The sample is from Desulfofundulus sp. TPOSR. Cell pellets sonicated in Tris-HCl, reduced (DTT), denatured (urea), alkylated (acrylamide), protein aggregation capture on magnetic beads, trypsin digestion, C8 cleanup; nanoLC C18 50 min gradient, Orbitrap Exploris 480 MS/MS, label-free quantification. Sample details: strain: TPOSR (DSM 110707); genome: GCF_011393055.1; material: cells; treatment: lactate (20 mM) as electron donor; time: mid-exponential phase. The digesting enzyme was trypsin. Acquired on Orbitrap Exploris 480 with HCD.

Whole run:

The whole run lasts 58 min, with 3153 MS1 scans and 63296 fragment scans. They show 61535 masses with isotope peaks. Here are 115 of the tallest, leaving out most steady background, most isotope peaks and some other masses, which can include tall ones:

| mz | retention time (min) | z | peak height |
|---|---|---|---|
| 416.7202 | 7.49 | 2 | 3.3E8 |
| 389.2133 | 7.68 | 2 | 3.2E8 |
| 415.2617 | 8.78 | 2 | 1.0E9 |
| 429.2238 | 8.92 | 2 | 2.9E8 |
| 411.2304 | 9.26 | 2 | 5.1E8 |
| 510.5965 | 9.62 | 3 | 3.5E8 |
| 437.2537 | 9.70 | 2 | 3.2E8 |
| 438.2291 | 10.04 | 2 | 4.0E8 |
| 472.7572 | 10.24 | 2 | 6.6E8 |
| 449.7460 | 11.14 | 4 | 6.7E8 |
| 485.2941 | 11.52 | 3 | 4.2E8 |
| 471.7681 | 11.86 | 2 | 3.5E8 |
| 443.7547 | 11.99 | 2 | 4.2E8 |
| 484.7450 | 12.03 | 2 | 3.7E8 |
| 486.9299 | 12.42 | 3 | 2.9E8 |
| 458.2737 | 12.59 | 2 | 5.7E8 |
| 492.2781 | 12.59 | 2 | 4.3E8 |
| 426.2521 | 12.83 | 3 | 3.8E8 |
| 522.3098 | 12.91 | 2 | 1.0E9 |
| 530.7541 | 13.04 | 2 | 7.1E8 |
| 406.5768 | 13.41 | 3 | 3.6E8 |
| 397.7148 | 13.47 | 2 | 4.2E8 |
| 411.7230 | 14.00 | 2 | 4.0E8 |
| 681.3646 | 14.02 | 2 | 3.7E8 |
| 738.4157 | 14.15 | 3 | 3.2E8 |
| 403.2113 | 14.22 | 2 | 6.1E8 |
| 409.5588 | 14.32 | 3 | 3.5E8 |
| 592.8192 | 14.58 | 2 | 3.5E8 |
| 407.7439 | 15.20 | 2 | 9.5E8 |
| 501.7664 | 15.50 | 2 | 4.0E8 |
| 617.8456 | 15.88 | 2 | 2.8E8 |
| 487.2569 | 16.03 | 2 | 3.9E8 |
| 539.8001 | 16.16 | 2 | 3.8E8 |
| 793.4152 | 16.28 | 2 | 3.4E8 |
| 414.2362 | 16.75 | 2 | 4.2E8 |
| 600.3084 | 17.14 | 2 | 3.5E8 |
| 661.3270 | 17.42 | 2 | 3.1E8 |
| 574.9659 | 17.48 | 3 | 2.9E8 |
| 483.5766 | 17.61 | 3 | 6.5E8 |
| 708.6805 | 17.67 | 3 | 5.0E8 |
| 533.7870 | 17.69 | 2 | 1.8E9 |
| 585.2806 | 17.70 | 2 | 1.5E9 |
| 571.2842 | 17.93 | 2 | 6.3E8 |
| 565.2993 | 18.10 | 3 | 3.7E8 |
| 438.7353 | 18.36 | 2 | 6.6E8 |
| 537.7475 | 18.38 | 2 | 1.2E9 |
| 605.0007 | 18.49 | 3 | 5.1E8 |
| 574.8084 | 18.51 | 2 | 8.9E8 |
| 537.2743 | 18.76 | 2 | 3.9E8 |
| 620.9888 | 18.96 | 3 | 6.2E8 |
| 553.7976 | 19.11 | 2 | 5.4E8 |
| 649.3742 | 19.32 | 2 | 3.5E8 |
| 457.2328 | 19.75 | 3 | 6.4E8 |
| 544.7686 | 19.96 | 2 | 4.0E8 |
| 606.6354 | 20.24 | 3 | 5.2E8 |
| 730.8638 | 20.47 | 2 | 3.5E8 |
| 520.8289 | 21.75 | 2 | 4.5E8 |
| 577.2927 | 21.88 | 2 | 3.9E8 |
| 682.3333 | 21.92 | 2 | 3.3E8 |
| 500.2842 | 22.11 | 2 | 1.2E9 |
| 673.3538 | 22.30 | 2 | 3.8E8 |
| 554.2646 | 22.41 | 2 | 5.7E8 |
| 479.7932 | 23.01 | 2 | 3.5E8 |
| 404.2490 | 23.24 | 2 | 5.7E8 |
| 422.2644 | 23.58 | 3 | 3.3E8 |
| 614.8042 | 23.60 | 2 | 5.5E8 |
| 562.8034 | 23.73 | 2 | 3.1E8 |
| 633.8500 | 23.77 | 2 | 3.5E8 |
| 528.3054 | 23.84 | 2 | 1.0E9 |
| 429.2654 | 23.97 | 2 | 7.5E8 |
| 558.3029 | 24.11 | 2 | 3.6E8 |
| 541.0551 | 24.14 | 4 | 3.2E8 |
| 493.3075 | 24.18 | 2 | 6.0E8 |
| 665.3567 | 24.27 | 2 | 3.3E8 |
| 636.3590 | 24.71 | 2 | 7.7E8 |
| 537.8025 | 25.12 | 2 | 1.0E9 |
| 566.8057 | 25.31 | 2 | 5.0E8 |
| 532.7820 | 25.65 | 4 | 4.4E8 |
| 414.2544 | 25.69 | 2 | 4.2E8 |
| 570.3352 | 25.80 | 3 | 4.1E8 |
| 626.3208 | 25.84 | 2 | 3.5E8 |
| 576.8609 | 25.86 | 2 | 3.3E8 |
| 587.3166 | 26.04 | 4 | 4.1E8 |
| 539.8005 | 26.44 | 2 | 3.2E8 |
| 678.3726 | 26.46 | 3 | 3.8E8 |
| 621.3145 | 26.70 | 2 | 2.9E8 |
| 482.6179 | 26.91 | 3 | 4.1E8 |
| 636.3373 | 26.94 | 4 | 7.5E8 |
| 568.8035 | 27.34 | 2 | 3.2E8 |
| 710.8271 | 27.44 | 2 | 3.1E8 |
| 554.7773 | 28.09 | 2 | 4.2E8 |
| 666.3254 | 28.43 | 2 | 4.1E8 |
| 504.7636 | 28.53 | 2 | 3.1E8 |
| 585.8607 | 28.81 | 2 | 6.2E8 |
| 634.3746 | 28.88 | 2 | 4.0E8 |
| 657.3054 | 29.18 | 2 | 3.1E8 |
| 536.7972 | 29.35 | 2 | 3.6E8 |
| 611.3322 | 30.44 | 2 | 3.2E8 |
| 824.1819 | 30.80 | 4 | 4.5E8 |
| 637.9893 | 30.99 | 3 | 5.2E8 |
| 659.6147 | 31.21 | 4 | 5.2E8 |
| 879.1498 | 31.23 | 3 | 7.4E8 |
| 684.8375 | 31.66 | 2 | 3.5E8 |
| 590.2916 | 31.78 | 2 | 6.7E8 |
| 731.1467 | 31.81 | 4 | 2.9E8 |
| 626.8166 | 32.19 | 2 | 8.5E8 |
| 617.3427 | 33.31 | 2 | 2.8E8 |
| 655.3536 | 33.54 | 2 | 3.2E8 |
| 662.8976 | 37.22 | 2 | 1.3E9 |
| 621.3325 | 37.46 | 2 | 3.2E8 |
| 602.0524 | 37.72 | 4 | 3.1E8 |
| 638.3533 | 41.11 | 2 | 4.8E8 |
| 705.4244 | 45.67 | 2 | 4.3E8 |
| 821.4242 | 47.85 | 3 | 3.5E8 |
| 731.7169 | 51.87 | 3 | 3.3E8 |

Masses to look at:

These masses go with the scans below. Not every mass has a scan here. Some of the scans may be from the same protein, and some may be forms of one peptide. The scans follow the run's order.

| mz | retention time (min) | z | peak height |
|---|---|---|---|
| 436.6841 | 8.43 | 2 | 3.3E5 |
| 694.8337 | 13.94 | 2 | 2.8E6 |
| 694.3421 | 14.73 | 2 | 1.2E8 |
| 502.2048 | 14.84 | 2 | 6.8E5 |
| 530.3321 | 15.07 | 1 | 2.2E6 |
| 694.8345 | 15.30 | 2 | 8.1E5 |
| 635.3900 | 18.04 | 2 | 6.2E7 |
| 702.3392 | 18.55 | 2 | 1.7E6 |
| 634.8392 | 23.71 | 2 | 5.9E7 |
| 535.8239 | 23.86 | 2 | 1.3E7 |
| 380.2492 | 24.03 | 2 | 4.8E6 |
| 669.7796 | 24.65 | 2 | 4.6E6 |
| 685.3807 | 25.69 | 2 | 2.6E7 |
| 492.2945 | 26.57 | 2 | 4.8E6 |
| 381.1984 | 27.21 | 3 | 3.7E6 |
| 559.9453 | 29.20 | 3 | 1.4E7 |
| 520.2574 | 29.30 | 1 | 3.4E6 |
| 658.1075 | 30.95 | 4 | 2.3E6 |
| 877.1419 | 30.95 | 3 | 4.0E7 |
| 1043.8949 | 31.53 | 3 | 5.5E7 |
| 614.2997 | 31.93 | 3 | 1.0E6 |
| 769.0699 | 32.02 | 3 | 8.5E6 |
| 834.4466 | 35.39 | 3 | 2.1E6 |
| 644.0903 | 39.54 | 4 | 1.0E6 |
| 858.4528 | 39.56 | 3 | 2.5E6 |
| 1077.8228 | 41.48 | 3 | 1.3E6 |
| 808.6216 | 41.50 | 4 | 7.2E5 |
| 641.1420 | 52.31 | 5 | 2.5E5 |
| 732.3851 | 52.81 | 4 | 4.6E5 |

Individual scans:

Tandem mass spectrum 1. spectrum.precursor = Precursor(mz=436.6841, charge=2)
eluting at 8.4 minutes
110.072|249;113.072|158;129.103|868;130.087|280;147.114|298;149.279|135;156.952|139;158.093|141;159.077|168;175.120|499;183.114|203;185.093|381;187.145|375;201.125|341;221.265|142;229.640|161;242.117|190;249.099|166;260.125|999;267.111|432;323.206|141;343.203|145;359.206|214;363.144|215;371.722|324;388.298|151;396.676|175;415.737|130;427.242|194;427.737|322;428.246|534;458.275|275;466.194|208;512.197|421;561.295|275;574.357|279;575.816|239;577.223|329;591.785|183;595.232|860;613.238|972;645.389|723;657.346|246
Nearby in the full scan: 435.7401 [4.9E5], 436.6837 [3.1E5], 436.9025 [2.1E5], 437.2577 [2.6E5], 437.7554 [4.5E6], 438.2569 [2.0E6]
Match: EHGGMTPSG, 50%
Fragment annotation:
110.072: immonium H
242.117: y(3)-H2O
249.099: b(2)-H2O
260.125: y(3)
267.111: b(2)
363.144: b(4)-H2O
512.197: b(5)
595.232: b(6)-H2O
613.238: b(6)

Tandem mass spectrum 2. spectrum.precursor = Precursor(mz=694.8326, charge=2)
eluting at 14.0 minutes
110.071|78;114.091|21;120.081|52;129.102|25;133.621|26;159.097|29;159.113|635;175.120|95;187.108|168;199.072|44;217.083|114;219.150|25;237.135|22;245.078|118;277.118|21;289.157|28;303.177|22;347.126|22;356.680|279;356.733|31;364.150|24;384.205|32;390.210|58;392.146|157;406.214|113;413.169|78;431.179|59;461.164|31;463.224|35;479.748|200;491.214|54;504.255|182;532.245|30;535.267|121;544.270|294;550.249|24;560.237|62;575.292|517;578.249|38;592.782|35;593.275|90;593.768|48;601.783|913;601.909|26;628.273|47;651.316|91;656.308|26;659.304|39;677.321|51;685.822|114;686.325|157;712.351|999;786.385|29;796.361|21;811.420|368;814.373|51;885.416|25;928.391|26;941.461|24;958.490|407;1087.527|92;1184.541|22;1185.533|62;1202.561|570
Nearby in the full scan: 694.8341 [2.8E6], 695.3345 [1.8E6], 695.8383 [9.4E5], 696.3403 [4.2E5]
Match: SVN(deam)EFVHANSQR, 99%
Fragment annotation:
110.071: immonium H
120.081: immonium F
159.113: a(2)
175.120: y(1)
187.108: b(2)
217.083: int N(deam)E-CO
237.135: int VH
245.078: int N(deam)E
277.118: int EF
303.177: y(2)
356.680: y(6)²⁺
384.205: int FVH
390.210: y(3)
392.146: int N(deam)EF
406.214: y(7)²⁺
413.169: b(4)-H2O
431.179: b(4)
479.748: y(8)²⁺
491.214: int VN(deam)EF
504.255: y(4)
535.267: y(9)-H2O²⁺
544.270: y(9)²⁺
550.249: a(5)
560.237: b(5)-H2O
575.292: y(5)
578.249: b(5)
592.782: y(10)-H2O²⁺
593.275: y(10)-NH3²⁺
601.783: y(10)²⁺
651.316: y(11)²⁺
659.304: b(6)-H2O
677.321: b(6)
685.822: parent-H2O²⁺
686.325: parent-NH3²⁺
712.351: y(6)
786.385: a(7)
796.361: b(7)-H2O
811.420: y(7)
814.373: b(7)
885.416: b(8)
941.461: y(8)-NH3
958.490: y(8)
1087.527: y(9)
1184.541: y(10)-H2O
1185.533: y(10)-NH3
1202.561: y(10)

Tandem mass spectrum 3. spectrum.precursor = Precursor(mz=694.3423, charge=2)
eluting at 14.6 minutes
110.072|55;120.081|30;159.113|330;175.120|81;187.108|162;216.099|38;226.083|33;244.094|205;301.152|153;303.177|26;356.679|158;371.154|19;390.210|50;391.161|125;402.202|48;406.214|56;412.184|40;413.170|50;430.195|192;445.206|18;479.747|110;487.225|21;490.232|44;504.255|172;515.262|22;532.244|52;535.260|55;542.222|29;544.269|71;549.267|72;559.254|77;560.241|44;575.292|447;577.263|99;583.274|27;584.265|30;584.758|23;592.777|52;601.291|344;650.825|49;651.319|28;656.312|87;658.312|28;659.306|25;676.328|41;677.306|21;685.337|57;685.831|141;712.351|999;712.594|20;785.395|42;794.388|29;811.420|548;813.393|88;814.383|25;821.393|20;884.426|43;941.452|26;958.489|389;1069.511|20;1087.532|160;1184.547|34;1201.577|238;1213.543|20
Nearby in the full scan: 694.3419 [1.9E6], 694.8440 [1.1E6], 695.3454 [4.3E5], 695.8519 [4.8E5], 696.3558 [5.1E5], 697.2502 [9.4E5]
Against scan 2, the neutral mass is about 0.98 Da lighter. Shared peaks include that scan's y(6), y(6)²⁺, y(7), y(7)²⁺, y(8), y(8)²⁺, y(9) and y(9)²⁺. Moved by the same mass: that scan's b(4) to 430.195, b(5) to 577.263, b(6) to 676.328, b(7) to 813.393, b(8) to 884.426.
Match: SVNEFVHANSQR, 99%
Fragment annotation:
110.072: immonium H
120.081: immonium F
159.113: a(2)
175.120: y(1)
187.108: b(2)
216.099: int SQ
226.083: int NE-H2O
244.094: int NE
301.152: b(3)
303.177: y(2)
356.679: y(6)²⁺
390.210: y(3)
391.161: int NEF
402.202: a(4)
406.214: y(7)²⁺
412.184: b(4)-H2O
413.170: b(4)-NH3
430.195: b(4)
479.747: y(8)²⁺
487.225: y(4)-NH3
490.232: int VNEF
504.255: y(4)
535.260: y(9)-H2O²⁺
544.269: y(9)²⁺
549.267: a(5)
559.254: b(5)-H2O
560.241: b(5)-NH3
575.292: y(5)
577.263: b(5)
592.777: y(10)-NH3²⁺
601.291: y(10)²⁺
650.825: y(11)²⁺
659.306: b(6)-NH3
676.328: b(6)
685.337: parent-H2O²⁺
685.831: parent-NH3²⁺
712.351: y(6)
785.395: a(7)
794.388: y(7)-NH3
811.420: y(7)
813.393: b(7)
884.426: b(8)
958.489: y(8)
1087.532: y(9)
1184.547: y(10)-NH3
1201.577: y(10)

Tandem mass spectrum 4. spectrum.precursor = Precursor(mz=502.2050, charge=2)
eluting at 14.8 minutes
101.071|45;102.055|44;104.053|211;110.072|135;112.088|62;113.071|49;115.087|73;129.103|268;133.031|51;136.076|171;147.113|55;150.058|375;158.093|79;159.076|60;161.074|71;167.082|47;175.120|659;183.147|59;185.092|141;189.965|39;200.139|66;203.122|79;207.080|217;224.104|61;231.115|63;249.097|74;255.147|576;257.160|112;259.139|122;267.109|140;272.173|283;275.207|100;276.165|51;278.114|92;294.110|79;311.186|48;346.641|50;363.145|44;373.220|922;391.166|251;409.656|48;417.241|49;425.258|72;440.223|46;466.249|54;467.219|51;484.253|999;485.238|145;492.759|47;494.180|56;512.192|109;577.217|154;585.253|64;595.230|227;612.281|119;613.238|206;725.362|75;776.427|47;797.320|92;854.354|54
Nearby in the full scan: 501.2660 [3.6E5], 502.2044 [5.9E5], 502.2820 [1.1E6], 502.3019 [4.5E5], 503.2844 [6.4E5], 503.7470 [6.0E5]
Match: EHGGMTPSGM, 99%
Fragment annotation:
102.055: a(1)
104.053: immonium M
110.072: immonium H
150.058: y(1)
207.080: y(2)
249.097: b(2)-H2O
267.109: b(2)
294.110: y(3)
346.641: b(7)-H2O²⁺
363.145: b(4)-H2O
391.166: y(4)
494.180: b(5)-H2O
512.192: b(5)
595.230: b(6)-H2O
613.238: b(6)
797.320: b(8)
854.354: b(9)

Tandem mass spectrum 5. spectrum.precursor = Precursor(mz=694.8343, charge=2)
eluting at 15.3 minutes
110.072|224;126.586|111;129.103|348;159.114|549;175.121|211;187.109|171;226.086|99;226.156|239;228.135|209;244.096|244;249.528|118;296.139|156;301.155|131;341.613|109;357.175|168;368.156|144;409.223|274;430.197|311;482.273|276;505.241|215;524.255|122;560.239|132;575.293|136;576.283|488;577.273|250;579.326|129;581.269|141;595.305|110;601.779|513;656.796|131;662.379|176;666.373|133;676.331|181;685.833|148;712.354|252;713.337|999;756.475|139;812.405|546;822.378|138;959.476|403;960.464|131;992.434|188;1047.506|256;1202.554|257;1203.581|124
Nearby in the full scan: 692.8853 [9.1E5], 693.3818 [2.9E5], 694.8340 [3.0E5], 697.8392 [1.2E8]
Same precursor as scan 2. A modification may sit on another residue here, which would move the fragments between the two sites. The peaks in common include scan 2's b(2), y(1), y(10) and y(10)²⁺.
Match: SVNEFVHANSQ(deam)R, 65%; alternatively SVNEFVHAN(deam)SQR, 30%
The fragments leave the site open.
Fragment annotation, taking the likeliest candidate:
110.072: immonium H
159.114: a(2)
175.121: y(1)
187.109: b(2)
226.086: int NE-H2O
244.096: int NE
301.155: b(3)
357.175: y(6)²⁺
430.197: b(4)
505.241: y(4)
560.239: b(5)-NH3
576.283: y(5)
577.273: b(5)
601.779: y(10)²⁺
676.331: b(6)
685.833: parent-H2O²⁺
713.337: y(6)
812.405: y(7)
959.476: y(8)
1202.554: y(10)

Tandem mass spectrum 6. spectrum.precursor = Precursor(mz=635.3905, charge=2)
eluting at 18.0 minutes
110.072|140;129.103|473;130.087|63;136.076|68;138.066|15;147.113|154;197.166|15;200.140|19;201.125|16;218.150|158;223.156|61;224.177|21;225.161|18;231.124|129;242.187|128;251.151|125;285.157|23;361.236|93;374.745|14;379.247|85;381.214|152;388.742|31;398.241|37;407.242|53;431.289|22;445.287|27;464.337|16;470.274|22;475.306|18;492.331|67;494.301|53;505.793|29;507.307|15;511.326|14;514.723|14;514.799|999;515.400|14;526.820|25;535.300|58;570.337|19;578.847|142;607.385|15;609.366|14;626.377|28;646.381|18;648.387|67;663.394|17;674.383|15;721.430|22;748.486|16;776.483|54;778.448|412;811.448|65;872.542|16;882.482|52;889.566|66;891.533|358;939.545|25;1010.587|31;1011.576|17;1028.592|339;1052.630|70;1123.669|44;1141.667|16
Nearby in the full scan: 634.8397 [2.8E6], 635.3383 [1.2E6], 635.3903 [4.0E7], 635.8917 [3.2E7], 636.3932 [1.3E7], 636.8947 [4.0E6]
Match: LKHLGNILYAK, 99%
Fragment annotation:
110.072: immonium H
129.103: y(1)-H2O
130.087: y(1)-NH3
136.076: immonium Y
147.113: y(1)
200.140: y(2)-H2O
201.125: y(2)-NH3
218.150: y(2)
223.156: int HL-CO
224.177: b(2)-H2O
225.161: b(2)-NH3
242.187: b(2)
251.151: int HL
285.157: int LGN
361.236: b(3)-H2O
379.247: b(3)
381.214: y(3)
388.742: b(7)²⁺
398.241: int LGNI
445.287: b(8)²⁺
464.337: a(4)
475.306: b(4)-NH3
492.331: b(4)
494.301: y(4)
514.799: y(9)²⁺
526.820: b(9)²⁺
570.337: y(10)-NH3²⁺
578.847: y(10)²⁺
607.385: y(5)
663.394: b(6)
721.430: y(6)
748.486: a(7)
776.483: b(7)
778.448: y(7)
872.542: b(8)-NH3
889.566: b(8)
891.533: y(8)
1028.592: y(9)
1052.630: b(9)
1123.669: b(10)

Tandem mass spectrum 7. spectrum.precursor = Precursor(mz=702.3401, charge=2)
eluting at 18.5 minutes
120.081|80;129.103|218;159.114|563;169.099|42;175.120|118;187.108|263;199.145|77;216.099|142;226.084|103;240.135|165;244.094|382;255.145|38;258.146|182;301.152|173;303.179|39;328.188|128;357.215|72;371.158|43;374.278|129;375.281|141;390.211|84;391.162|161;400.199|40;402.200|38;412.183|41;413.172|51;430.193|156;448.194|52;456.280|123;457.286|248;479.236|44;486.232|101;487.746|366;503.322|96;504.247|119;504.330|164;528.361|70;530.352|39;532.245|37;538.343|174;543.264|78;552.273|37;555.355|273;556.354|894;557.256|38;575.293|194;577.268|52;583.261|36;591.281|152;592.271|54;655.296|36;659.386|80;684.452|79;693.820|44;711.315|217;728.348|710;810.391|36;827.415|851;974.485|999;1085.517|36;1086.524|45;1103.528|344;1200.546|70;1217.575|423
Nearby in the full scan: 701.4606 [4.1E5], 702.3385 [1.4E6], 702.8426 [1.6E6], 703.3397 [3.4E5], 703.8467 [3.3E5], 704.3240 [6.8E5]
Compared with scan 3, this peptide measures about 16.00 Da heavier. Shared peaks include that scan's b(2), b(3), b(4), b(5), y(1), y(2), y(3) and y(5). Moved by the same mass, divided by the ion's charge: that scan's y(6) to 728.348, y(7) to 827.415, y(8) to 974.485, y(8)²⁺ to 487.746, y(9) to 1103.528.
Match: SVNEFVH(ox)ANSQR, 75%
Fragment annotation:
120.081: immonium F
159.114: a(2)
169.099: b(2)-H2O
175.120: y(1)
187.108: b(2)
216.099: int SQ
226.084: int NE-H2O
244.094: int NE
301.152: b(3)
303.179: y(2)
390.211: y(3)
391.162: int NEF
400.199: int FVH(ox)
402.200: a(4)
412.183: b(4)-H2O
413.172: b(4)-NH3
430.193: b(4)
479.236: y(8)-NH3²⁺
487.746: y(8)²⁺
543.264: y(9)-H2O²⁺
552.273: y(9)²⁺
575.293: y(5)
577.268: b(5)
693.820: parent-NH3²⁺
711.315: y(6)-NH3
728.348: y(6)
810.391: y(7)-NH3
827.415: y(7)
974.485: y(8)
1085.517: y(9)-H2O
1086.524: y(9)-H2O iso1
1103.528: y(9)
1200.546: y(10)-NH3
1217.575: y(10)

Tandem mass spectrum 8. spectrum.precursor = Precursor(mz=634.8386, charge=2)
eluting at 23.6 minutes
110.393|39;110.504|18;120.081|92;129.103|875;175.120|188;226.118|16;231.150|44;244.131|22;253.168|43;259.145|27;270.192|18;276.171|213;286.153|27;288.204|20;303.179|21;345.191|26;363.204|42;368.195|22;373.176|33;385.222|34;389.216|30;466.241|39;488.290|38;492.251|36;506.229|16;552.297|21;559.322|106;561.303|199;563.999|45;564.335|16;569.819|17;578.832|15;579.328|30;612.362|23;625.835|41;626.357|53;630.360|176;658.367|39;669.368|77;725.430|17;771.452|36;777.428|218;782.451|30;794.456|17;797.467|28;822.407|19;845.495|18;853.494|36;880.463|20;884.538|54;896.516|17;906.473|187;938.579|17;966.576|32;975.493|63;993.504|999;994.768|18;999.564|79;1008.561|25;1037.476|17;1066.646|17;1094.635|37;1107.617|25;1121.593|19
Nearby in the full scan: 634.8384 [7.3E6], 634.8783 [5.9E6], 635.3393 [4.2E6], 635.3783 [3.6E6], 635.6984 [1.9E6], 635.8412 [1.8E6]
Match: FKSEFAAVVDR, 99%
Fragment annotation:
120.081: immonium F
175.120: y(1)
259.145: b(2)-NH3
276.171: b(2)
345.191: b(3)-H2O
363.204: b(3)
389.216: y(3)
488.290: y(4)
492.251: b(4)
552.297: y(10)-H2O²⁺
559.322: y(5)
561.303: y(10)²⁺
625.835: parent-H2O²⁺
630.360: y(6)
777.428: y(7)
880.463: b(8)
906.473: y(8)
975.493: y(9)-H2O
993.504: y(9)
1121.593: y(10)
Looks chimeric with: LRDILNQIQR, charge 2, m/z 634.88; its peaks: b(2) 270.192, y(2) 303.179, b(3) 385.222, y(5) 658.367, b(6) 725.430, y(6) 771.452, b(7) 853.494, y(7) 884.538, b(8) 966.576, y(8) 999.564, b(9) 1094.635

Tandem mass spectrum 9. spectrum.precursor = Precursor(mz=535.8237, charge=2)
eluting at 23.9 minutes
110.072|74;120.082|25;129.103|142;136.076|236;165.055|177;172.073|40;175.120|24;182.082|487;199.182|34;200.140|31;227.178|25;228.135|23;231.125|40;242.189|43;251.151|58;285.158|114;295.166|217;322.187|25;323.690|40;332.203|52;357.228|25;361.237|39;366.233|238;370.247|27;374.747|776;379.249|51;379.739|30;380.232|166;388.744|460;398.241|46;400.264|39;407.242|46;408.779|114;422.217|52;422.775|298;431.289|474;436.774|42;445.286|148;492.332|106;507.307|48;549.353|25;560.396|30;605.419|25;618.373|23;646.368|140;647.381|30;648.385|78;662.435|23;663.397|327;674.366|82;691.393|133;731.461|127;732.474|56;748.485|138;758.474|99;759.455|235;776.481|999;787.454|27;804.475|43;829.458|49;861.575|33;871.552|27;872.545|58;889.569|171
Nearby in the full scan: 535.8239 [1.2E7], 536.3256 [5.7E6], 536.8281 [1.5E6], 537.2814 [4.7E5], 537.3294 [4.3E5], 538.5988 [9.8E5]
Against scan 6, the neutral mass is about 199.13 Da lighter. The peaks in common include scan 6's b(2), b(3), b(4), b(6), b(7), b(7)²⁺, b(8) and b(8)²⁺. Shifted by that mass: that scan's y(3) to 182.082 (y(1) here), y(4) to 295.166 (y(2) here), y(9) to 829.458 (y(7) here).
Match: LKHLGNILY, 99%
Fragment annotation:
110.072: immonium H
136.076: immonium Y
172.073: int GN
182.082: y(1)
199.182: int IL-CO
200.140: int NI-CO
227.178: int IL
228.135: int NI
242.189: b(2)
251.151: int HL
285.158: int LGN
295.166: y(2)
323.690: b(6)-NH3²⁺
332.203: b(6)²⁺
361.237: b(3)-H2O
379.249: b(3)
379.739: b(7)-H2O²⁺
380.232: b(7)-NH3²⁺
388.744: b(7)²⁺
398.241: int LGNI
422.217: int HLGN
436.774: b(8)-NH3²⁺
445.286: b(8)²⁺
492.332: b(4)
549.353: b(5)
646.368: b(6)-NH3
663.397: b(6)
748.485: a(7)
758.474: b(7)-H2O
759.455: b(7)-NH3
776.481: b(7)
829.458: y(7)
861.575: a(8)
871.552: b(8)-H2O
872.545: b(8)-NH3
889.569: b(8)

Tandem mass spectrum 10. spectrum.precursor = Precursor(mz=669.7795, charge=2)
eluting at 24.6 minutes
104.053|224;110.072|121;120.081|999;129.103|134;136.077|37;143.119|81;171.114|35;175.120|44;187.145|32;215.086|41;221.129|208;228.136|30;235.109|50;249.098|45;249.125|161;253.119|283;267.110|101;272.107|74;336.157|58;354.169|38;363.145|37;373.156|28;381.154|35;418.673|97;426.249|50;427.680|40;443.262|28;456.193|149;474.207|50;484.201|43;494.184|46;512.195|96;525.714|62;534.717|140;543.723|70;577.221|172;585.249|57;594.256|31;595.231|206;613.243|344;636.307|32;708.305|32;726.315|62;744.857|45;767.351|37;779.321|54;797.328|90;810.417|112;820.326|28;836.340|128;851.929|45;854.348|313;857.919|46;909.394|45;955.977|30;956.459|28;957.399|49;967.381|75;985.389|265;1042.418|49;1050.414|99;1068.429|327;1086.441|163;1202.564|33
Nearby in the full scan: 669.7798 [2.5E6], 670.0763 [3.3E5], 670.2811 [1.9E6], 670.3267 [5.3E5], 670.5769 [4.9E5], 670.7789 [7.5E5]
Relative to scan 4, the neutral mass is about 335.15 Da heavier. The peaks in common include scan 4's b(2), b(5), b(6), b(8) and b(9). Moved by the same mass: scan 4's y(4) to 726.315 (y(7) here).
Match: EHGGMTPSGMTFS, 99%
Fragment annotation:
104.053: immonium M
110.072: immonium H
120.081: immonium F
221.129: int TF-CO
235.109: y(2)-H2O
249.098: b(2)-H2O
249.125: int TF
253.119: y(2)
267.110: b(2)
336.157: y(3)-H2O
354.169: y(3)
363.145: b(4)-H2O
373.156: int PSGM
381.154: b(4)
418.673: b(9)-H2O²⁺
427.680: b(9)²⁺
474.207: int PSGMT
484.201: a(5)
494.184: b(5)-H2O
512.195: b(5)
534.717: b(11)-H2O²⁺
543.723: b(11)²⁺
585.249: a(6)
595.231: b(6)-H2O
613.243: b(6)
708.305: y(7)-H2O
726.315: y(7)
779.321: b(8)-H2O
797.328: b(8)
836.340: b(9)-H2O
854.348: b(9)
957.399: a(10)
967.381: b(10)-H2O
985.389: b(10)
1068.429: b(11)-H2O
1086.441: b(11)

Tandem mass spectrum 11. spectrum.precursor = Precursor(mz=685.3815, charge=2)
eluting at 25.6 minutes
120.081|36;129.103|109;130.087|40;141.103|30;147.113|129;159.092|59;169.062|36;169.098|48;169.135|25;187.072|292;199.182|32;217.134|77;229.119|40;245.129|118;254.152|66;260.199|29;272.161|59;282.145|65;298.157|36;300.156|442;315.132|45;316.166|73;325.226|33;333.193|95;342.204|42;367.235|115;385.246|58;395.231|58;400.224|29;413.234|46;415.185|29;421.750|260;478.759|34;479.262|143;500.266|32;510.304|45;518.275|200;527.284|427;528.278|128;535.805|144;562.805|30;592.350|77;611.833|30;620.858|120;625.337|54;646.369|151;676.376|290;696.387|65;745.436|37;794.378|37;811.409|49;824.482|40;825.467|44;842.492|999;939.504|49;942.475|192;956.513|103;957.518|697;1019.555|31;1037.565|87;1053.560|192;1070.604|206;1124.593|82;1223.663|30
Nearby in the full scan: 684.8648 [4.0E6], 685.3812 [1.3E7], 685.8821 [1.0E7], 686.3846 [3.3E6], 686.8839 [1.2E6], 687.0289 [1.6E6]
Match: EGLIDPVKGQWK, 99%
Fragment annotation:
129.103: y(1)-H2O
130.087: y(1)-NH3
147.113: y(1)
159.092: immonium W
169.062: b(2)-H2O
187.072: b(2)
229.119: int ID
272.161: a(3)
282.145: b(3)-H2O
300.156: b(3)
316.166: y(2)-NH3
325.226: int PVK
333.193: y(2)
342.204: int LID
395.231: b(4)-H2O
421.750: y(7)²⁺
479.262: y(8)²⁺
500.266: y(4)-H2O
510.304: int PVKGQ
518.275: y(4)
535.805: y(9)²⁺
592.350: y(10)²⁺
620.858: y(11)²⁺
646.369: y(5)
676.376: parent-H2O²⁺
696.387: int PVKGQW
745.436: y(6)
825.467: y(7)-NH3
842.492: y(7)
939.504: y(8)-H2O
957.518: y(8)
1019.555: b(10)-H2O
1037.565: b(10)
1070.604: y(9)

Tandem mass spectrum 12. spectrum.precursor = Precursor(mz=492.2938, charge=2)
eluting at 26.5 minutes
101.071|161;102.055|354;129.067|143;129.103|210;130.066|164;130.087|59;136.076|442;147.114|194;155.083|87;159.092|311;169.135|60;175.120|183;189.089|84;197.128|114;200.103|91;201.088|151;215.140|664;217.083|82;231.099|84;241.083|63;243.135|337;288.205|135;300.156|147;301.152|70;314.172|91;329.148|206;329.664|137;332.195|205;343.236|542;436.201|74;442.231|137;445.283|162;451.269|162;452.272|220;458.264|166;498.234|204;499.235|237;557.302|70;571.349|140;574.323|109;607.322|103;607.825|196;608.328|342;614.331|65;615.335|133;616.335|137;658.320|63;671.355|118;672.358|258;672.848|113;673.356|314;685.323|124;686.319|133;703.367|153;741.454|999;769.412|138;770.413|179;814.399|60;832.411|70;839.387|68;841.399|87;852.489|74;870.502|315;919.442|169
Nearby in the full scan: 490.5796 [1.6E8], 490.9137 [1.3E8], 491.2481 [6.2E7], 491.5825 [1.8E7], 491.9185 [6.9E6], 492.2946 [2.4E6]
Match: LEGLIDPVK, 99%
Fragment annotation:
102.055: immonium E
129.103: y(1)-H2O
130.087: y(1)-NH3
147.114: y(1)
215.140: a(2)
243.135: b(2)
300.156: b(3)
343.236: y(3)
458.264: y(4)
571.349: y(5)
741.454: y(7)
852.489: y(8)-H2O
870.502: y(8)

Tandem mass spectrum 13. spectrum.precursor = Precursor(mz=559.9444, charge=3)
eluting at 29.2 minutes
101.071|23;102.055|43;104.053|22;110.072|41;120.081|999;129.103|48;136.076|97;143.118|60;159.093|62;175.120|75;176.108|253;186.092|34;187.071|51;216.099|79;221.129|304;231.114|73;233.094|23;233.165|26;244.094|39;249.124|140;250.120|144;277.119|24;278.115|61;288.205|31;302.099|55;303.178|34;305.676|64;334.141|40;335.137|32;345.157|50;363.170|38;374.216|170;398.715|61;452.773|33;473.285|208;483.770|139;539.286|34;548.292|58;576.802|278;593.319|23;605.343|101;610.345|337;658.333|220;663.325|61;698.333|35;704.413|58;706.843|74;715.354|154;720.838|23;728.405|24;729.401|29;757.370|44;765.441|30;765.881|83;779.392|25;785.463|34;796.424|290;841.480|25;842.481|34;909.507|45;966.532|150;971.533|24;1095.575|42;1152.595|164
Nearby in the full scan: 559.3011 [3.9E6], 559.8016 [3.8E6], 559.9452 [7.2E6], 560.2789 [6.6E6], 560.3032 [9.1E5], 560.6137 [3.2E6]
Match: FTNYGEGLWHVAQR, 99%
Fragment annotation:
101.071: immonium Q
102.055: immonium E
110.072: immonium H
120.081: immonium F
136.076: immonium Y
159.093: immonium W
175.120: y(1)
187.071: int GE
216.099: int TN
221.129: a(2)
231.114: b(2)-H2O
244.094: int GEG
249.124: b(2)
250.120: int NY-CO
278.115: int NY
303.178: y(2)
305.676: y(5)²⁺
335.137: int NYG
345.157: b(3)-H2O
363.170: b(3)
374.216: y(3)
398.715: y(6)²⁺
473.285: y(4)
483.770: y(8)²⁺
539.286: y(9)-H2O²⁺
548.292: y(9)²⁺
576.802: y(10)²⁺
593.319: y(5)-NH3
610.345: y(5)
658.333: y(11)²⁺
706.843: y(12)-NH3²⁺
715.354: y(12)²⁺
757.370: y(13)-NH3²⁺
765.881: y(13)²⁺
779.392: y(6)-NH3
796.424: y(6)
909.507: y(7)
966.532: y(8)
1095.575: y(9)
1152.595: y(10)

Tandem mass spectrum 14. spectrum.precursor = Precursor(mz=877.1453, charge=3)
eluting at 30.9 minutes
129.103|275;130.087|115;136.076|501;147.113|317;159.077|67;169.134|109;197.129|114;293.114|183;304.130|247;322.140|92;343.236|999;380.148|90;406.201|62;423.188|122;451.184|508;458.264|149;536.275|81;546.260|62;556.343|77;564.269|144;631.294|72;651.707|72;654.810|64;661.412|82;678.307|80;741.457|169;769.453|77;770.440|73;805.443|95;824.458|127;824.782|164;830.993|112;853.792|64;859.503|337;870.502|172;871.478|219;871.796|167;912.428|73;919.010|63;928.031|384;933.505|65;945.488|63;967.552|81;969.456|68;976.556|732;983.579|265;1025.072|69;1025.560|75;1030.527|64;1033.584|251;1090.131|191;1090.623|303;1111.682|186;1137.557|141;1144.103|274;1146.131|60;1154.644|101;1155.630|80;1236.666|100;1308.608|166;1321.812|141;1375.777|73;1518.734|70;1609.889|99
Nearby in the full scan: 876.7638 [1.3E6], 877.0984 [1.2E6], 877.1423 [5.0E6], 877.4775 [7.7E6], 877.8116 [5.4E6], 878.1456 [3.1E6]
Against scan 12, this peptide measures about 1645.84 Da heavier. Recurring here: that scan's y(1), y(3), y(4), y(7) and y(8).
Match: ASYEINPHGPNQPIKLEGLIDPVK, 99%
Fragment annotation:
129.103: y(1)-H2O
130.087: y(1)-NH3
136.076: immonium Y
147.113: y(1)
159.077: b(2)
169.134: int PV-CO
197.129: int PV
293.114: int YE
304.130: b(3)-H2O
322.140: b(3)
343.236: y(3)
380.148: int SYE
406.201: int YEI
423.188: a(4)
451.184: b(4)
458.264: y(4)
536.275: a(5)
546.260: b(5)-H2O
556.343: y(10)²⁺
564.269: b(5)
631.294: int PHGPNQ
654.810: b(12)²⁺
661.412: y(12)²⁺
678.307: b(6)
741.457: y(7)
824.458: y(22)³⁺
830.993: y(15)²⁺
859.503: y(16)²⁺
870.502: y(8)
871.478: parent-NH3³⁺
912.428: b(8)
928.031: y(17)²⁺
967.552: y(18)-H2O²⁺
969.456: b(9)
976.556: y(18)²⁺
983.579: y(9)
1025.072: y(19)-NH3²⁺
1033.584: y(19)²⁺
1090.131: y(20)²⁺
1090.623: y(20)²⁺ iso1
1111.682: y(10)
1144.103: b(21)²⁺
1146.131: y(21)-NH3²⁺
1154.644: y(21)²⁺
1308.608: b(12)
1321.812: y(12)
1518.734: b(14)

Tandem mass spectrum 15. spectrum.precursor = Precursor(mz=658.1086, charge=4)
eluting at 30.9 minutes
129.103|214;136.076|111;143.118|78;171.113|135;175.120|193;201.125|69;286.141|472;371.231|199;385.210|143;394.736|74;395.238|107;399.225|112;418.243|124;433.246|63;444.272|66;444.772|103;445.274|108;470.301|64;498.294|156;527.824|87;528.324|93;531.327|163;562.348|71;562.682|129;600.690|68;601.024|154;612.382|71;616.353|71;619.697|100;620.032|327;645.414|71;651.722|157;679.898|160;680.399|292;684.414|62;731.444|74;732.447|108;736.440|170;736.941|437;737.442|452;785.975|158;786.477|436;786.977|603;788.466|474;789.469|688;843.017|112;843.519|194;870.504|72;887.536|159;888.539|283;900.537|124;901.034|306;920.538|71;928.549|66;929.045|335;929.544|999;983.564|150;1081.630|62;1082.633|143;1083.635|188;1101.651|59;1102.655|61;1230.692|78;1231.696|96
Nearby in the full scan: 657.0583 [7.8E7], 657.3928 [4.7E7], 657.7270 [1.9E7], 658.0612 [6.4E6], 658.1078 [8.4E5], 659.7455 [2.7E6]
Match: ASYEINPHGPNQPIKLEGLIDPVK, 60%
Fragment annotation:
129.103: y(1)-H2O
136.076: immonium Y
371.231: y(7)²⁺
870.504: y(8)
983.564: y(9)

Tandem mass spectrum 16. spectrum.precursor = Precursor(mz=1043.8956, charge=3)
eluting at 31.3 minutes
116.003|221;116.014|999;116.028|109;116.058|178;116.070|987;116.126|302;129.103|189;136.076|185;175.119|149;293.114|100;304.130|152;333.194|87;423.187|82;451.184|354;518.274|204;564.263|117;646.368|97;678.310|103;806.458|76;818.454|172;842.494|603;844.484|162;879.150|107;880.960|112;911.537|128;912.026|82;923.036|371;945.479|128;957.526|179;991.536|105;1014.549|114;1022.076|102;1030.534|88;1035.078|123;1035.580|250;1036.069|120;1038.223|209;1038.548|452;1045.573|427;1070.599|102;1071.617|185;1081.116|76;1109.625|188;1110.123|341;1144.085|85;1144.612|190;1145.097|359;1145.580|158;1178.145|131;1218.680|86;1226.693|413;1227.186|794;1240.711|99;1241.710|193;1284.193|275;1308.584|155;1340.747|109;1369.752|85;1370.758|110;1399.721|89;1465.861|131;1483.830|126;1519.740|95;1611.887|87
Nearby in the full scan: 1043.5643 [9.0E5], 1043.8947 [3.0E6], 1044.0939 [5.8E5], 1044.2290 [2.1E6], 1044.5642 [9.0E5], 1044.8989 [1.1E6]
Match: unassigned

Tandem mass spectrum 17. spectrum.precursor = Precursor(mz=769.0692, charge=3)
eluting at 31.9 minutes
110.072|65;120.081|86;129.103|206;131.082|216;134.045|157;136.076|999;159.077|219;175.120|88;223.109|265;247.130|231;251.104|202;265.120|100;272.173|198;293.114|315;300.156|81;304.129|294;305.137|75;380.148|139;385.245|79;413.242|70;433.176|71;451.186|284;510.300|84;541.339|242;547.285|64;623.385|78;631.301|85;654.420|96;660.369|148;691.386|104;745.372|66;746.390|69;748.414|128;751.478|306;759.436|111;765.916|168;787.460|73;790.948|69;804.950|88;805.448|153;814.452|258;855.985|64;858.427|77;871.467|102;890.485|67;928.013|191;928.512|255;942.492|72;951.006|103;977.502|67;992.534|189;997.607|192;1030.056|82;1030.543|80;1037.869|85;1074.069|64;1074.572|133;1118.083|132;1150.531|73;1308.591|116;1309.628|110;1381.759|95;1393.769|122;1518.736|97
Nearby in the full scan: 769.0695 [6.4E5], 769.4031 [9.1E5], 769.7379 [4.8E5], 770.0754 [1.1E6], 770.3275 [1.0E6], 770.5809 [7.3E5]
Relative to scan 14, the neutral mass is about 324.23 Da lighter. Recurring here: scan 14's b(2), b(4), b(12) and b(14). Shifted by that mass, divided by the ion's charge: that scan's y(10) to 787.460 (y(7) here), y(17)²⁺ to 765.916 (y(14)²⁺ here), y(18)²⁺ to 814.452 (y(15)²⁺ here), y(19)²⁺ to 871.467 (y(16)²⁺ here), y(20)²⁺ to 928.013 (y(17)²⁺ here).
Match: ASYEINPHGPNQPIKLEGLID, 99%
Fragment annotation:
110.072: immonium H
131.082: a(2)
134.045: y(1)
136.076: immonium Y
159.077: b(2)
223.109: int SY-CO
247.130: y(2)
251.104: int SY
265.120: int YE-CO
293.114: int YE
300.156: int LEG
304.129: b(3)-H2O
380.148: int SYE
413.242: int LEGL
433.176: b(4)-H2O
451.186: b(4)
631.301: int PHGPNQ
660.369: y(12)-NH3²⁺
765.916: y(14)²⁺
787.460: y(7)
805.448: y(15)-H2O²⁺
814.452: y(15)²⁺
871.467: y(16)²⁺
928.013: y(17)²⁺
928.512: y(17)²⁺ iso1
992.534: y(18)²⁺
997.607: y(9)
1030.056: b(19)²⁺
1074.069: y(19)²⁺
1074.572: y(19)²⁺ iso1
1308.591: b(12)
1393.769: y(13)
1518.736: b(14)

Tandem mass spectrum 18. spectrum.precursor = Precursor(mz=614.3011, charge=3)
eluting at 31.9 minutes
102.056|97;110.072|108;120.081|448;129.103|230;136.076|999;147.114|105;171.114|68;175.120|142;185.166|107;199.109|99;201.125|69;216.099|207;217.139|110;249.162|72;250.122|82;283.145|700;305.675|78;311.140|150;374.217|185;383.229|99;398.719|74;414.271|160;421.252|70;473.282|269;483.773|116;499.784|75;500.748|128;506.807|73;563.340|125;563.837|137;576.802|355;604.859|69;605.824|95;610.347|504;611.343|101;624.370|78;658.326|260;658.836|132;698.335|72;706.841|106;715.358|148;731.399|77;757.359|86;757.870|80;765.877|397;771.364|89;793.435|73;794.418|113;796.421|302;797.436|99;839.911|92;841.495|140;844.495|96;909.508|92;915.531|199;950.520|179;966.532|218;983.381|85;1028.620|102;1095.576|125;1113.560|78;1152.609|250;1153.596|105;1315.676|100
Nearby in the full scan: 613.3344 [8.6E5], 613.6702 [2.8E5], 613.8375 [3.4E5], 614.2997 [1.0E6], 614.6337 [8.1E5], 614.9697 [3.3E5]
Against scan 13, this peptide measures about 163.07 Da heavier. Recurring here: scan 13's y(8), y(8)²⁺, y(9), y(10), y(10)²⁺, y(11)²⁺, y(12)²⁺ and y(13)²⁺.
Match: YFTNYGEGLWHVAQR, 99%
Fragment annotation:
102.056: immonium E
110.072: immonium H
120.081: immonium F
136.076: immonium Y
171.114: int GL
175.120: y(1)
216.099: int TN
283.145: a(2)
305.675: y(5)²⁺
311.140: b(2)
374.217: y(3)
398.719: y(6)²⁺
473.282: y(4)
483.773: y(8)²⁺
576.802: y(10)²⁺
610.347: y(5)
658.326: y(11)²⁺
706.841: y(12)-NH3²⁺
715.358: y(12)²⁺
757.359: y(13)-NH3²⁺
765.877: y(13)²⁺
796.421: y(6)
909.508: y(7)
966.532: y(8)
1095.576: y(9)
1152.609: y(10)
1315.676: y(11)

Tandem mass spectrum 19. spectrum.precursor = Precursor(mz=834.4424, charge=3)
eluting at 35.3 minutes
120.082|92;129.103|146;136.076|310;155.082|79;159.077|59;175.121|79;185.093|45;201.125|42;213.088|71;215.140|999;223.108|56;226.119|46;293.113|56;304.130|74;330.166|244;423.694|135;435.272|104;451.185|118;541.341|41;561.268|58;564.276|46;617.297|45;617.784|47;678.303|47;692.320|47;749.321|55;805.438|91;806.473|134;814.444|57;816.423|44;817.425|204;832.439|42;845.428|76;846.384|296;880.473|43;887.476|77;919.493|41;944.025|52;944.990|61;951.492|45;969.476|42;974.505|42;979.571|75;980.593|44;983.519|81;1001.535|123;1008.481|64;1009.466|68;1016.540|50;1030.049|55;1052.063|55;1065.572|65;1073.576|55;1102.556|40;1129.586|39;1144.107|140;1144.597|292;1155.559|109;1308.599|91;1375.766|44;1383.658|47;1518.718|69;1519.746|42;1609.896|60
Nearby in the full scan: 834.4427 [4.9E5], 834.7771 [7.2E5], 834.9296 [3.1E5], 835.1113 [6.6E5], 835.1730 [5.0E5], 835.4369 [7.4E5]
Against scan 14, the neutral mass is about 128.11 Da lighter. Shared peaks include scan 14's b(2), b(4), b(5), b(6), b(12), b(14) and b(21)²⁺.
Match: ASYEINPHGPNQPIKLEGLIDPV, 99%
Fragment annotation:
136.076: immonium Y
159.077: b(2)
215.140: y(2)
304.130: b(3)-H2O
330.166: y(3)
451.185: b(4)
564.276: b(5)
678.303: b(6)
880.473: b(16)²⁺
944.990: b(17)²⁺
1030.049: b(19)²⁺
1144.107: b(21)²⁺
1308.599: b(12)
1518.718: b(14)

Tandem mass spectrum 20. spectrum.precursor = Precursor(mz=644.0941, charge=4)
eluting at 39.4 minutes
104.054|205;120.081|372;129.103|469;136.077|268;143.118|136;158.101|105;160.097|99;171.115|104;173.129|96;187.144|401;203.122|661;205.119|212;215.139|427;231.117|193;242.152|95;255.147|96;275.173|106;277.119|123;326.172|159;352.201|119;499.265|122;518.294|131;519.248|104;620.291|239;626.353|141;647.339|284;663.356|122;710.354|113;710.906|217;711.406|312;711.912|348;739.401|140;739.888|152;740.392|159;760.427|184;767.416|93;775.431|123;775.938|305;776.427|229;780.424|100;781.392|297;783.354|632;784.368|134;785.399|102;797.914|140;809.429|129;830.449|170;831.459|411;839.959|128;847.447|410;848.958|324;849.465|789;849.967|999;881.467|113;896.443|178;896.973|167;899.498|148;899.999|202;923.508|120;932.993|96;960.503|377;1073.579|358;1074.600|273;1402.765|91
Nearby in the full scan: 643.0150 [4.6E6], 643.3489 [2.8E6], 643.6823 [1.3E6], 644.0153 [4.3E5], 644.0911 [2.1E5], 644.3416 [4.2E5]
Match: FKSEFAAVVDRVQVTIYTDEQK, 90%
Fragment annotation:
120.081: immonium F
129.103: y(1)-H2O
136.077: immonium Y
242.152: int AAV
275.173: y(2)
499.265: int DRVQ
519.248: y(4)
620.291: y(5)
710.354: b(6)
739.401: b(13)²⁺
740.392: y(12)²⁺
780.424: b(14)-NH3²⁺
781.392: b(7)
783.354: y(6)
797.914: y(13)²⁺
809.429: y(21)³⁺
830.449: b(15)-H2O²⁺
847.447: y(14)²⁺
896.443: y(7)
896.973: y(15)²⁺
923.508: y(16)-H2O²⁺
Looks chimeric with: TLLEALEITER, charge 2, m/z 644.37; its peaks: b(2) 215.139, y(4) 518.294, y(5) 647.339, y(6) 760.427, y(7) 831.459, y(8) 960.503

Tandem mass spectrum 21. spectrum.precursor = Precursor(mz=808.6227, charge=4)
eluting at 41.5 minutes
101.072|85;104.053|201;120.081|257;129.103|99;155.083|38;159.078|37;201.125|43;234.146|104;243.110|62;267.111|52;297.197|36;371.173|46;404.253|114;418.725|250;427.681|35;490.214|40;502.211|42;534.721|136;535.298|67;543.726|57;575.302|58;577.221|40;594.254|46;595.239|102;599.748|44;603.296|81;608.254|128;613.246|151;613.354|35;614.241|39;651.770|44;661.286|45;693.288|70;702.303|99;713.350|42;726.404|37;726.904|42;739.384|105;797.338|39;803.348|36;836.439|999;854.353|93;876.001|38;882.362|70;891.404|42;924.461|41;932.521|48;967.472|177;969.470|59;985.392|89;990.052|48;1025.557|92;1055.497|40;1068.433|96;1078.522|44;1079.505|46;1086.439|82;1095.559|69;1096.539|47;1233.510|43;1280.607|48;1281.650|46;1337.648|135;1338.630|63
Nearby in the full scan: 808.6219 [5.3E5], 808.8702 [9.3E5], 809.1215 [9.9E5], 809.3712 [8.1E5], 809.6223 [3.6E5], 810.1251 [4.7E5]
Relative to scan 10, the neutral mass is about 1892.92 Da heavier. The peaks in common include scan 10's b(2), b(6), b(8), b(9), b(9)²⁺, b(10), b(11) and b(11)²⁺.
Match: EHGGMTPSGMTFSTMAGTIGGGAQMPGFMGISK, 90%
Fragment annotation:
101.072: immonium Q
104.053: immonium M
120.081: immonium F
129.103: y(1)-H2O
155.083: int PG
159.078: int GT
201.125: int IS
234.146: y(2)
243.110: int GGGA
267.111: b(2)
404.253: y(4)
418.725: y(8)²⁺
427.681: b(9)²⁺
490.214: int PGFMG
534.721: b(11)-H2O²⁺
535.298: y(5)
543.726: b(11)²⁺
595.239: b(6)-H2O
603.296: y(12)-H2O²⁺
608.254: b(12)-H2O²⁺
613.246: b(6)
651.770: b(13)-H2O²⁺
702.303: b(14)-H2O²⁺
739.384: y(7)
797.338: b(8)
836.439: y(8)
854.353: b(9)
882.362: b(18)-H2O²⁺
967.472: y(9)
985.392: b(10)
1068.433: b(11)-H2O
1078.522: y(10)-NH3
1086.439: b(11)
1233.510: b(12)
1280.607: y(13)
1337.648: y(14)

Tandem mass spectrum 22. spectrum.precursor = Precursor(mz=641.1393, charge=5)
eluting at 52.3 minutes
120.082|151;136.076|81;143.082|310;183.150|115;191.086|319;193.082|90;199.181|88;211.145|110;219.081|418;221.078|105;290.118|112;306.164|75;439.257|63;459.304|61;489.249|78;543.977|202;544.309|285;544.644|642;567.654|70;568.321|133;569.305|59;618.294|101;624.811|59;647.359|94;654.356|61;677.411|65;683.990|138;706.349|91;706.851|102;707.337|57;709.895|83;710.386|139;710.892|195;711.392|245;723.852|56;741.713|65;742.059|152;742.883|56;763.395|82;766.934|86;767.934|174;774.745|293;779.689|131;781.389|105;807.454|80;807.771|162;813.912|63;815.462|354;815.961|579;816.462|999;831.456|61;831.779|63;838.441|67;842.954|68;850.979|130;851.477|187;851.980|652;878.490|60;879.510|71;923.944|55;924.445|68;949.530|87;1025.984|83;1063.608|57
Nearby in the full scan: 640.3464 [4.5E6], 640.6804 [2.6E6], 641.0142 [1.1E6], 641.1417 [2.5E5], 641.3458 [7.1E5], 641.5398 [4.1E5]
Match: FKSEFAAVVDRVQVTIYTDEQKVLEMR, 90%
Fragment annotation:
120.082: immonium F
136.076: immonium Y
306.164: y(2)
624.811: y(10)²⁺
647.359: y(5)
706.349: y(11)²⁺
706.851: y(11)²⁺ iso1
741.713: y(18)³⁺
774.745: y(19)³⁺
781.389: b(7)
807.771: y(20)³⁺
831.456: y(21)³⁺

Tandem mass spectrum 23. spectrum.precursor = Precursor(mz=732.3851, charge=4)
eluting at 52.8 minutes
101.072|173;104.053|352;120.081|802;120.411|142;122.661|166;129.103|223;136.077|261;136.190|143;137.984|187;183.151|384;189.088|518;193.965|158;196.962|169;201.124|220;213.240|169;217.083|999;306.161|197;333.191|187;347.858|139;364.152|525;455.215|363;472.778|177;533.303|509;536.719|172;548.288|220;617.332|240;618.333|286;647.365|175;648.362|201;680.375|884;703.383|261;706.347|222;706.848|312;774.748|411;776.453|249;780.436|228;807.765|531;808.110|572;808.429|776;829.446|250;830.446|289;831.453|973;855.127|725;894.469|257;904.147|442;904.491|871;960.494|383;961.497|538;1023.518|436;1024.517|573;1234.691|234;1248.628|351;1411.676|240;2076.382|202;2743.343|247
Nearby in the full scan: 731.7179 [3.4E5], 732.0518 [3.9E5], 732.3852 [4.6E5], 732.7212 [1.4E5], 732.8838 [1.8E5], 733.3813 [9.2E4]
Compared with scan 22, the neutral mass is about 275.15 Da lighter. Recurring here: that scan's y(2), y(5), y(11)²⁺, y(19)³⁺ and y(20)³⁺.
Match: SEFAAVVDRVQVTIYTDEQKVLEMR, 90%
Fragment annotation:
101.072: immonium Q
104.053: immonium M
120.081: immonium F
136.077: immonium Y
189.088: a(2)
201.124: int VT
217.083: b(2)
306.161: y(2)
364.152: b(3)
548.288: y(4)
647.365: y(5)
703.383: y(17)³⁺
706.347: y(11)²⁺
706.848: y(11)²⁺ iso1
774.748: y(19)³⁺
807.765: y(20)³⁺
831.453: b(22)³⁺
855.127: y(22)³⁺
904.147: y(23)³⁺
1248.628: y(10)
1411.676: y(11)
Looks chimeric with: DIDKPFLMPIEDVFSITGR, charge 3, m/z 731.72; its peaks: y(3) 333.191, y(5) 533.303, y(6) 680.375, b(7) 829.446, y(8) 894.469, b(8) 960.494, y(9) 1023.518

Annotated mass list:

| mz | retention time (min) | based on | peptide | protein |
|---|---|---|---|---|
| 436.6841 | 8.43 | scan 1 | EHGGMTPSG (only a guess) | CO-methylating acetyl-CoA synthase (A0A1M6DN89), if the peptide is right |
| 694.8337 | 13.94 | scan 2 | SVN(deam)EFVHANSQR | CO-methylating acetyl-CoA synthase (A0A1M6DN89) |
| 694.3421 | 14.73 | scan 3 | SVNEFVHANSQR | CO-methylating acetyl-CoA synthase (A0A1M6DN89) |
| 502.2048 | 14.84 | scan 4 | EHGGMTPSGM | CO-methylating acetyl-CoA synthase (A0A1M6DN89) |
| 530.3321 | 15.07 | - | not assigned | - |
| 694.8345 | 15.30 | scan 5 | SVNEFVHANSQ(deam)R (site uncertain) | CO-methylating acetyl-CoA synthase (A0A1M6DN89) |
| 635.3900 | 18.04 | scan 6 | LKHLGNILYAK | CO-methylating acetyl-CoA synthase (A0A1M6DN89) |
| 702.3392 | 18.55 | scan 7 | SVNEFVH(ox)ANSQR (uncertain) | CO-methylating acetyl-CoA synthase (A0A1M6DN89), if the peptide is right |
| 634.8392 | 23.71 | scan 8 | FKSEFAAVVDR | CO-methylating acetyl-CoA synthase (A0A1M6DN89) |
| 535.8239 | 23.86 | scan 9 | LKHLGNILY | CO-methylating acetyl-CoA synthase (A0A1M6DN89) |
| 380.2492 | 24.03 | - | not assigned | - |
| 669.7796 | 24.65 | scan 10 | EHGGMTPSGMTFS | CO-methylating acetyl-CoA synthase (A0A1M6DN89) |
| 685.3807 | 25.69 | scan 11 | EGLIDPVKGQWK | CO-methylating acetyl-CoA synthase (A0A1M6DN89) |
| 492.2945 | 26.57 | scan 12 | LEGLIDPVK | CO-methylating acetyl-CoA synthase (A0A1M6DN89) |
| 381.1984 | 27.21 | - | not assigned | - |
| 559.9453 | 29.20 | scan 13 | FTNYGEGLWHVAQR | CO-methylating acetyl-CoA synthase (A0A1M6DN89) |
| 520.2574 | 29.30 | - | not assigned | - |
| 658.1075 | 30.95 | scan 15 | ASYEINPHGPNQPIKLEGLIDPVK (uncertain) | CO-methylating acetyl-CoA synthase (A0A1M6DN89), if the peptide is right |
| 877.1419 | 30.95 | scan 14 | ASYEINPHGPNQPIKLEGLIDPVK | CO-methylating acetyl-CoA synthase (A0A1M6DN89) |
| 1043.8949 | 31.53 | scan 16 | not assigned | - |
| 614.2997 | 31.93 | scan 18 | YFTNYGEGLWHVAQR | CO-methylating acetyl-CoA synthase (A0A1M6DN89) |
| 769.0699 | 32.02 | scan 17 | ASYEINPHGPNQPIKLEGLID | CO-methylating acetyl-CoA synthase (A0A1M6DN89) |
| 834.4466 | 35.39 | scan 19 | ASYEINPHGPNQPIKLEGLIDPV | CO-methylating acetyl-CoA synthase (A0A1M6DN89) |
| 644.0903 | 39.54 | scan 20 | FKSEFAAVVDRVQVTIYTDEQK | CO-methylating acetyl-CoA synthase (A0A1M6DN89) |
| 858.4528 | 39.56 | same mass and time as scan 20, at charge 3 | FKSEFAAVVDRVQVTIYTDEQK | CO-methylating acetyl-CoA synthase (A0A1M6DN89) |
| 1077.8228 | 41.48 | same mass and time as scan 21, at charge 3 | EHGGMTPSGMTFSTMAGTIGGGAQMPGFMGISK | CO-methylating acetyl-CoA synthase (A0A1M6DN89) |
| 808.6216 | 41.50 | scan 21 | EHGGMTPSGMTFSTMAGTIGGGAQMPGFMGISK | CO-methylating acetyl-CoA synthase (A0A1M6DN89) |
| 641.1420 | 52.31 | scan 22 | FKSEFAAVVDRVQVTIYTDEQKVLEMR | CO-methylating acetyl-CoA synthase (A0A1M6DN89) |
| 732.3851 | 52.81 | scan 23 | SEFAAVVDRVQVTIYTDEQKVLEMR | CO-methylating acetyl-CoA synthase (A0A1M6DN89) |

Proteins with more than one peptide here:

- Scans 2, 3, 4, 5, 6, 8, 9, 10, 11, 12, 13, 14, 17, 18, 19, 20, 21, 22 and 23: 17 peptides of CO-methylating acetyl-CoA synthase (SAMN02745219_00980, A0A1M6DN89, Desulfofundulus thermosubterraneus). These scans cover residues 412-426, 444-481, 541-580 and 620-652 of its 732 residues. Scans 1, 7 and 15 may belong here too.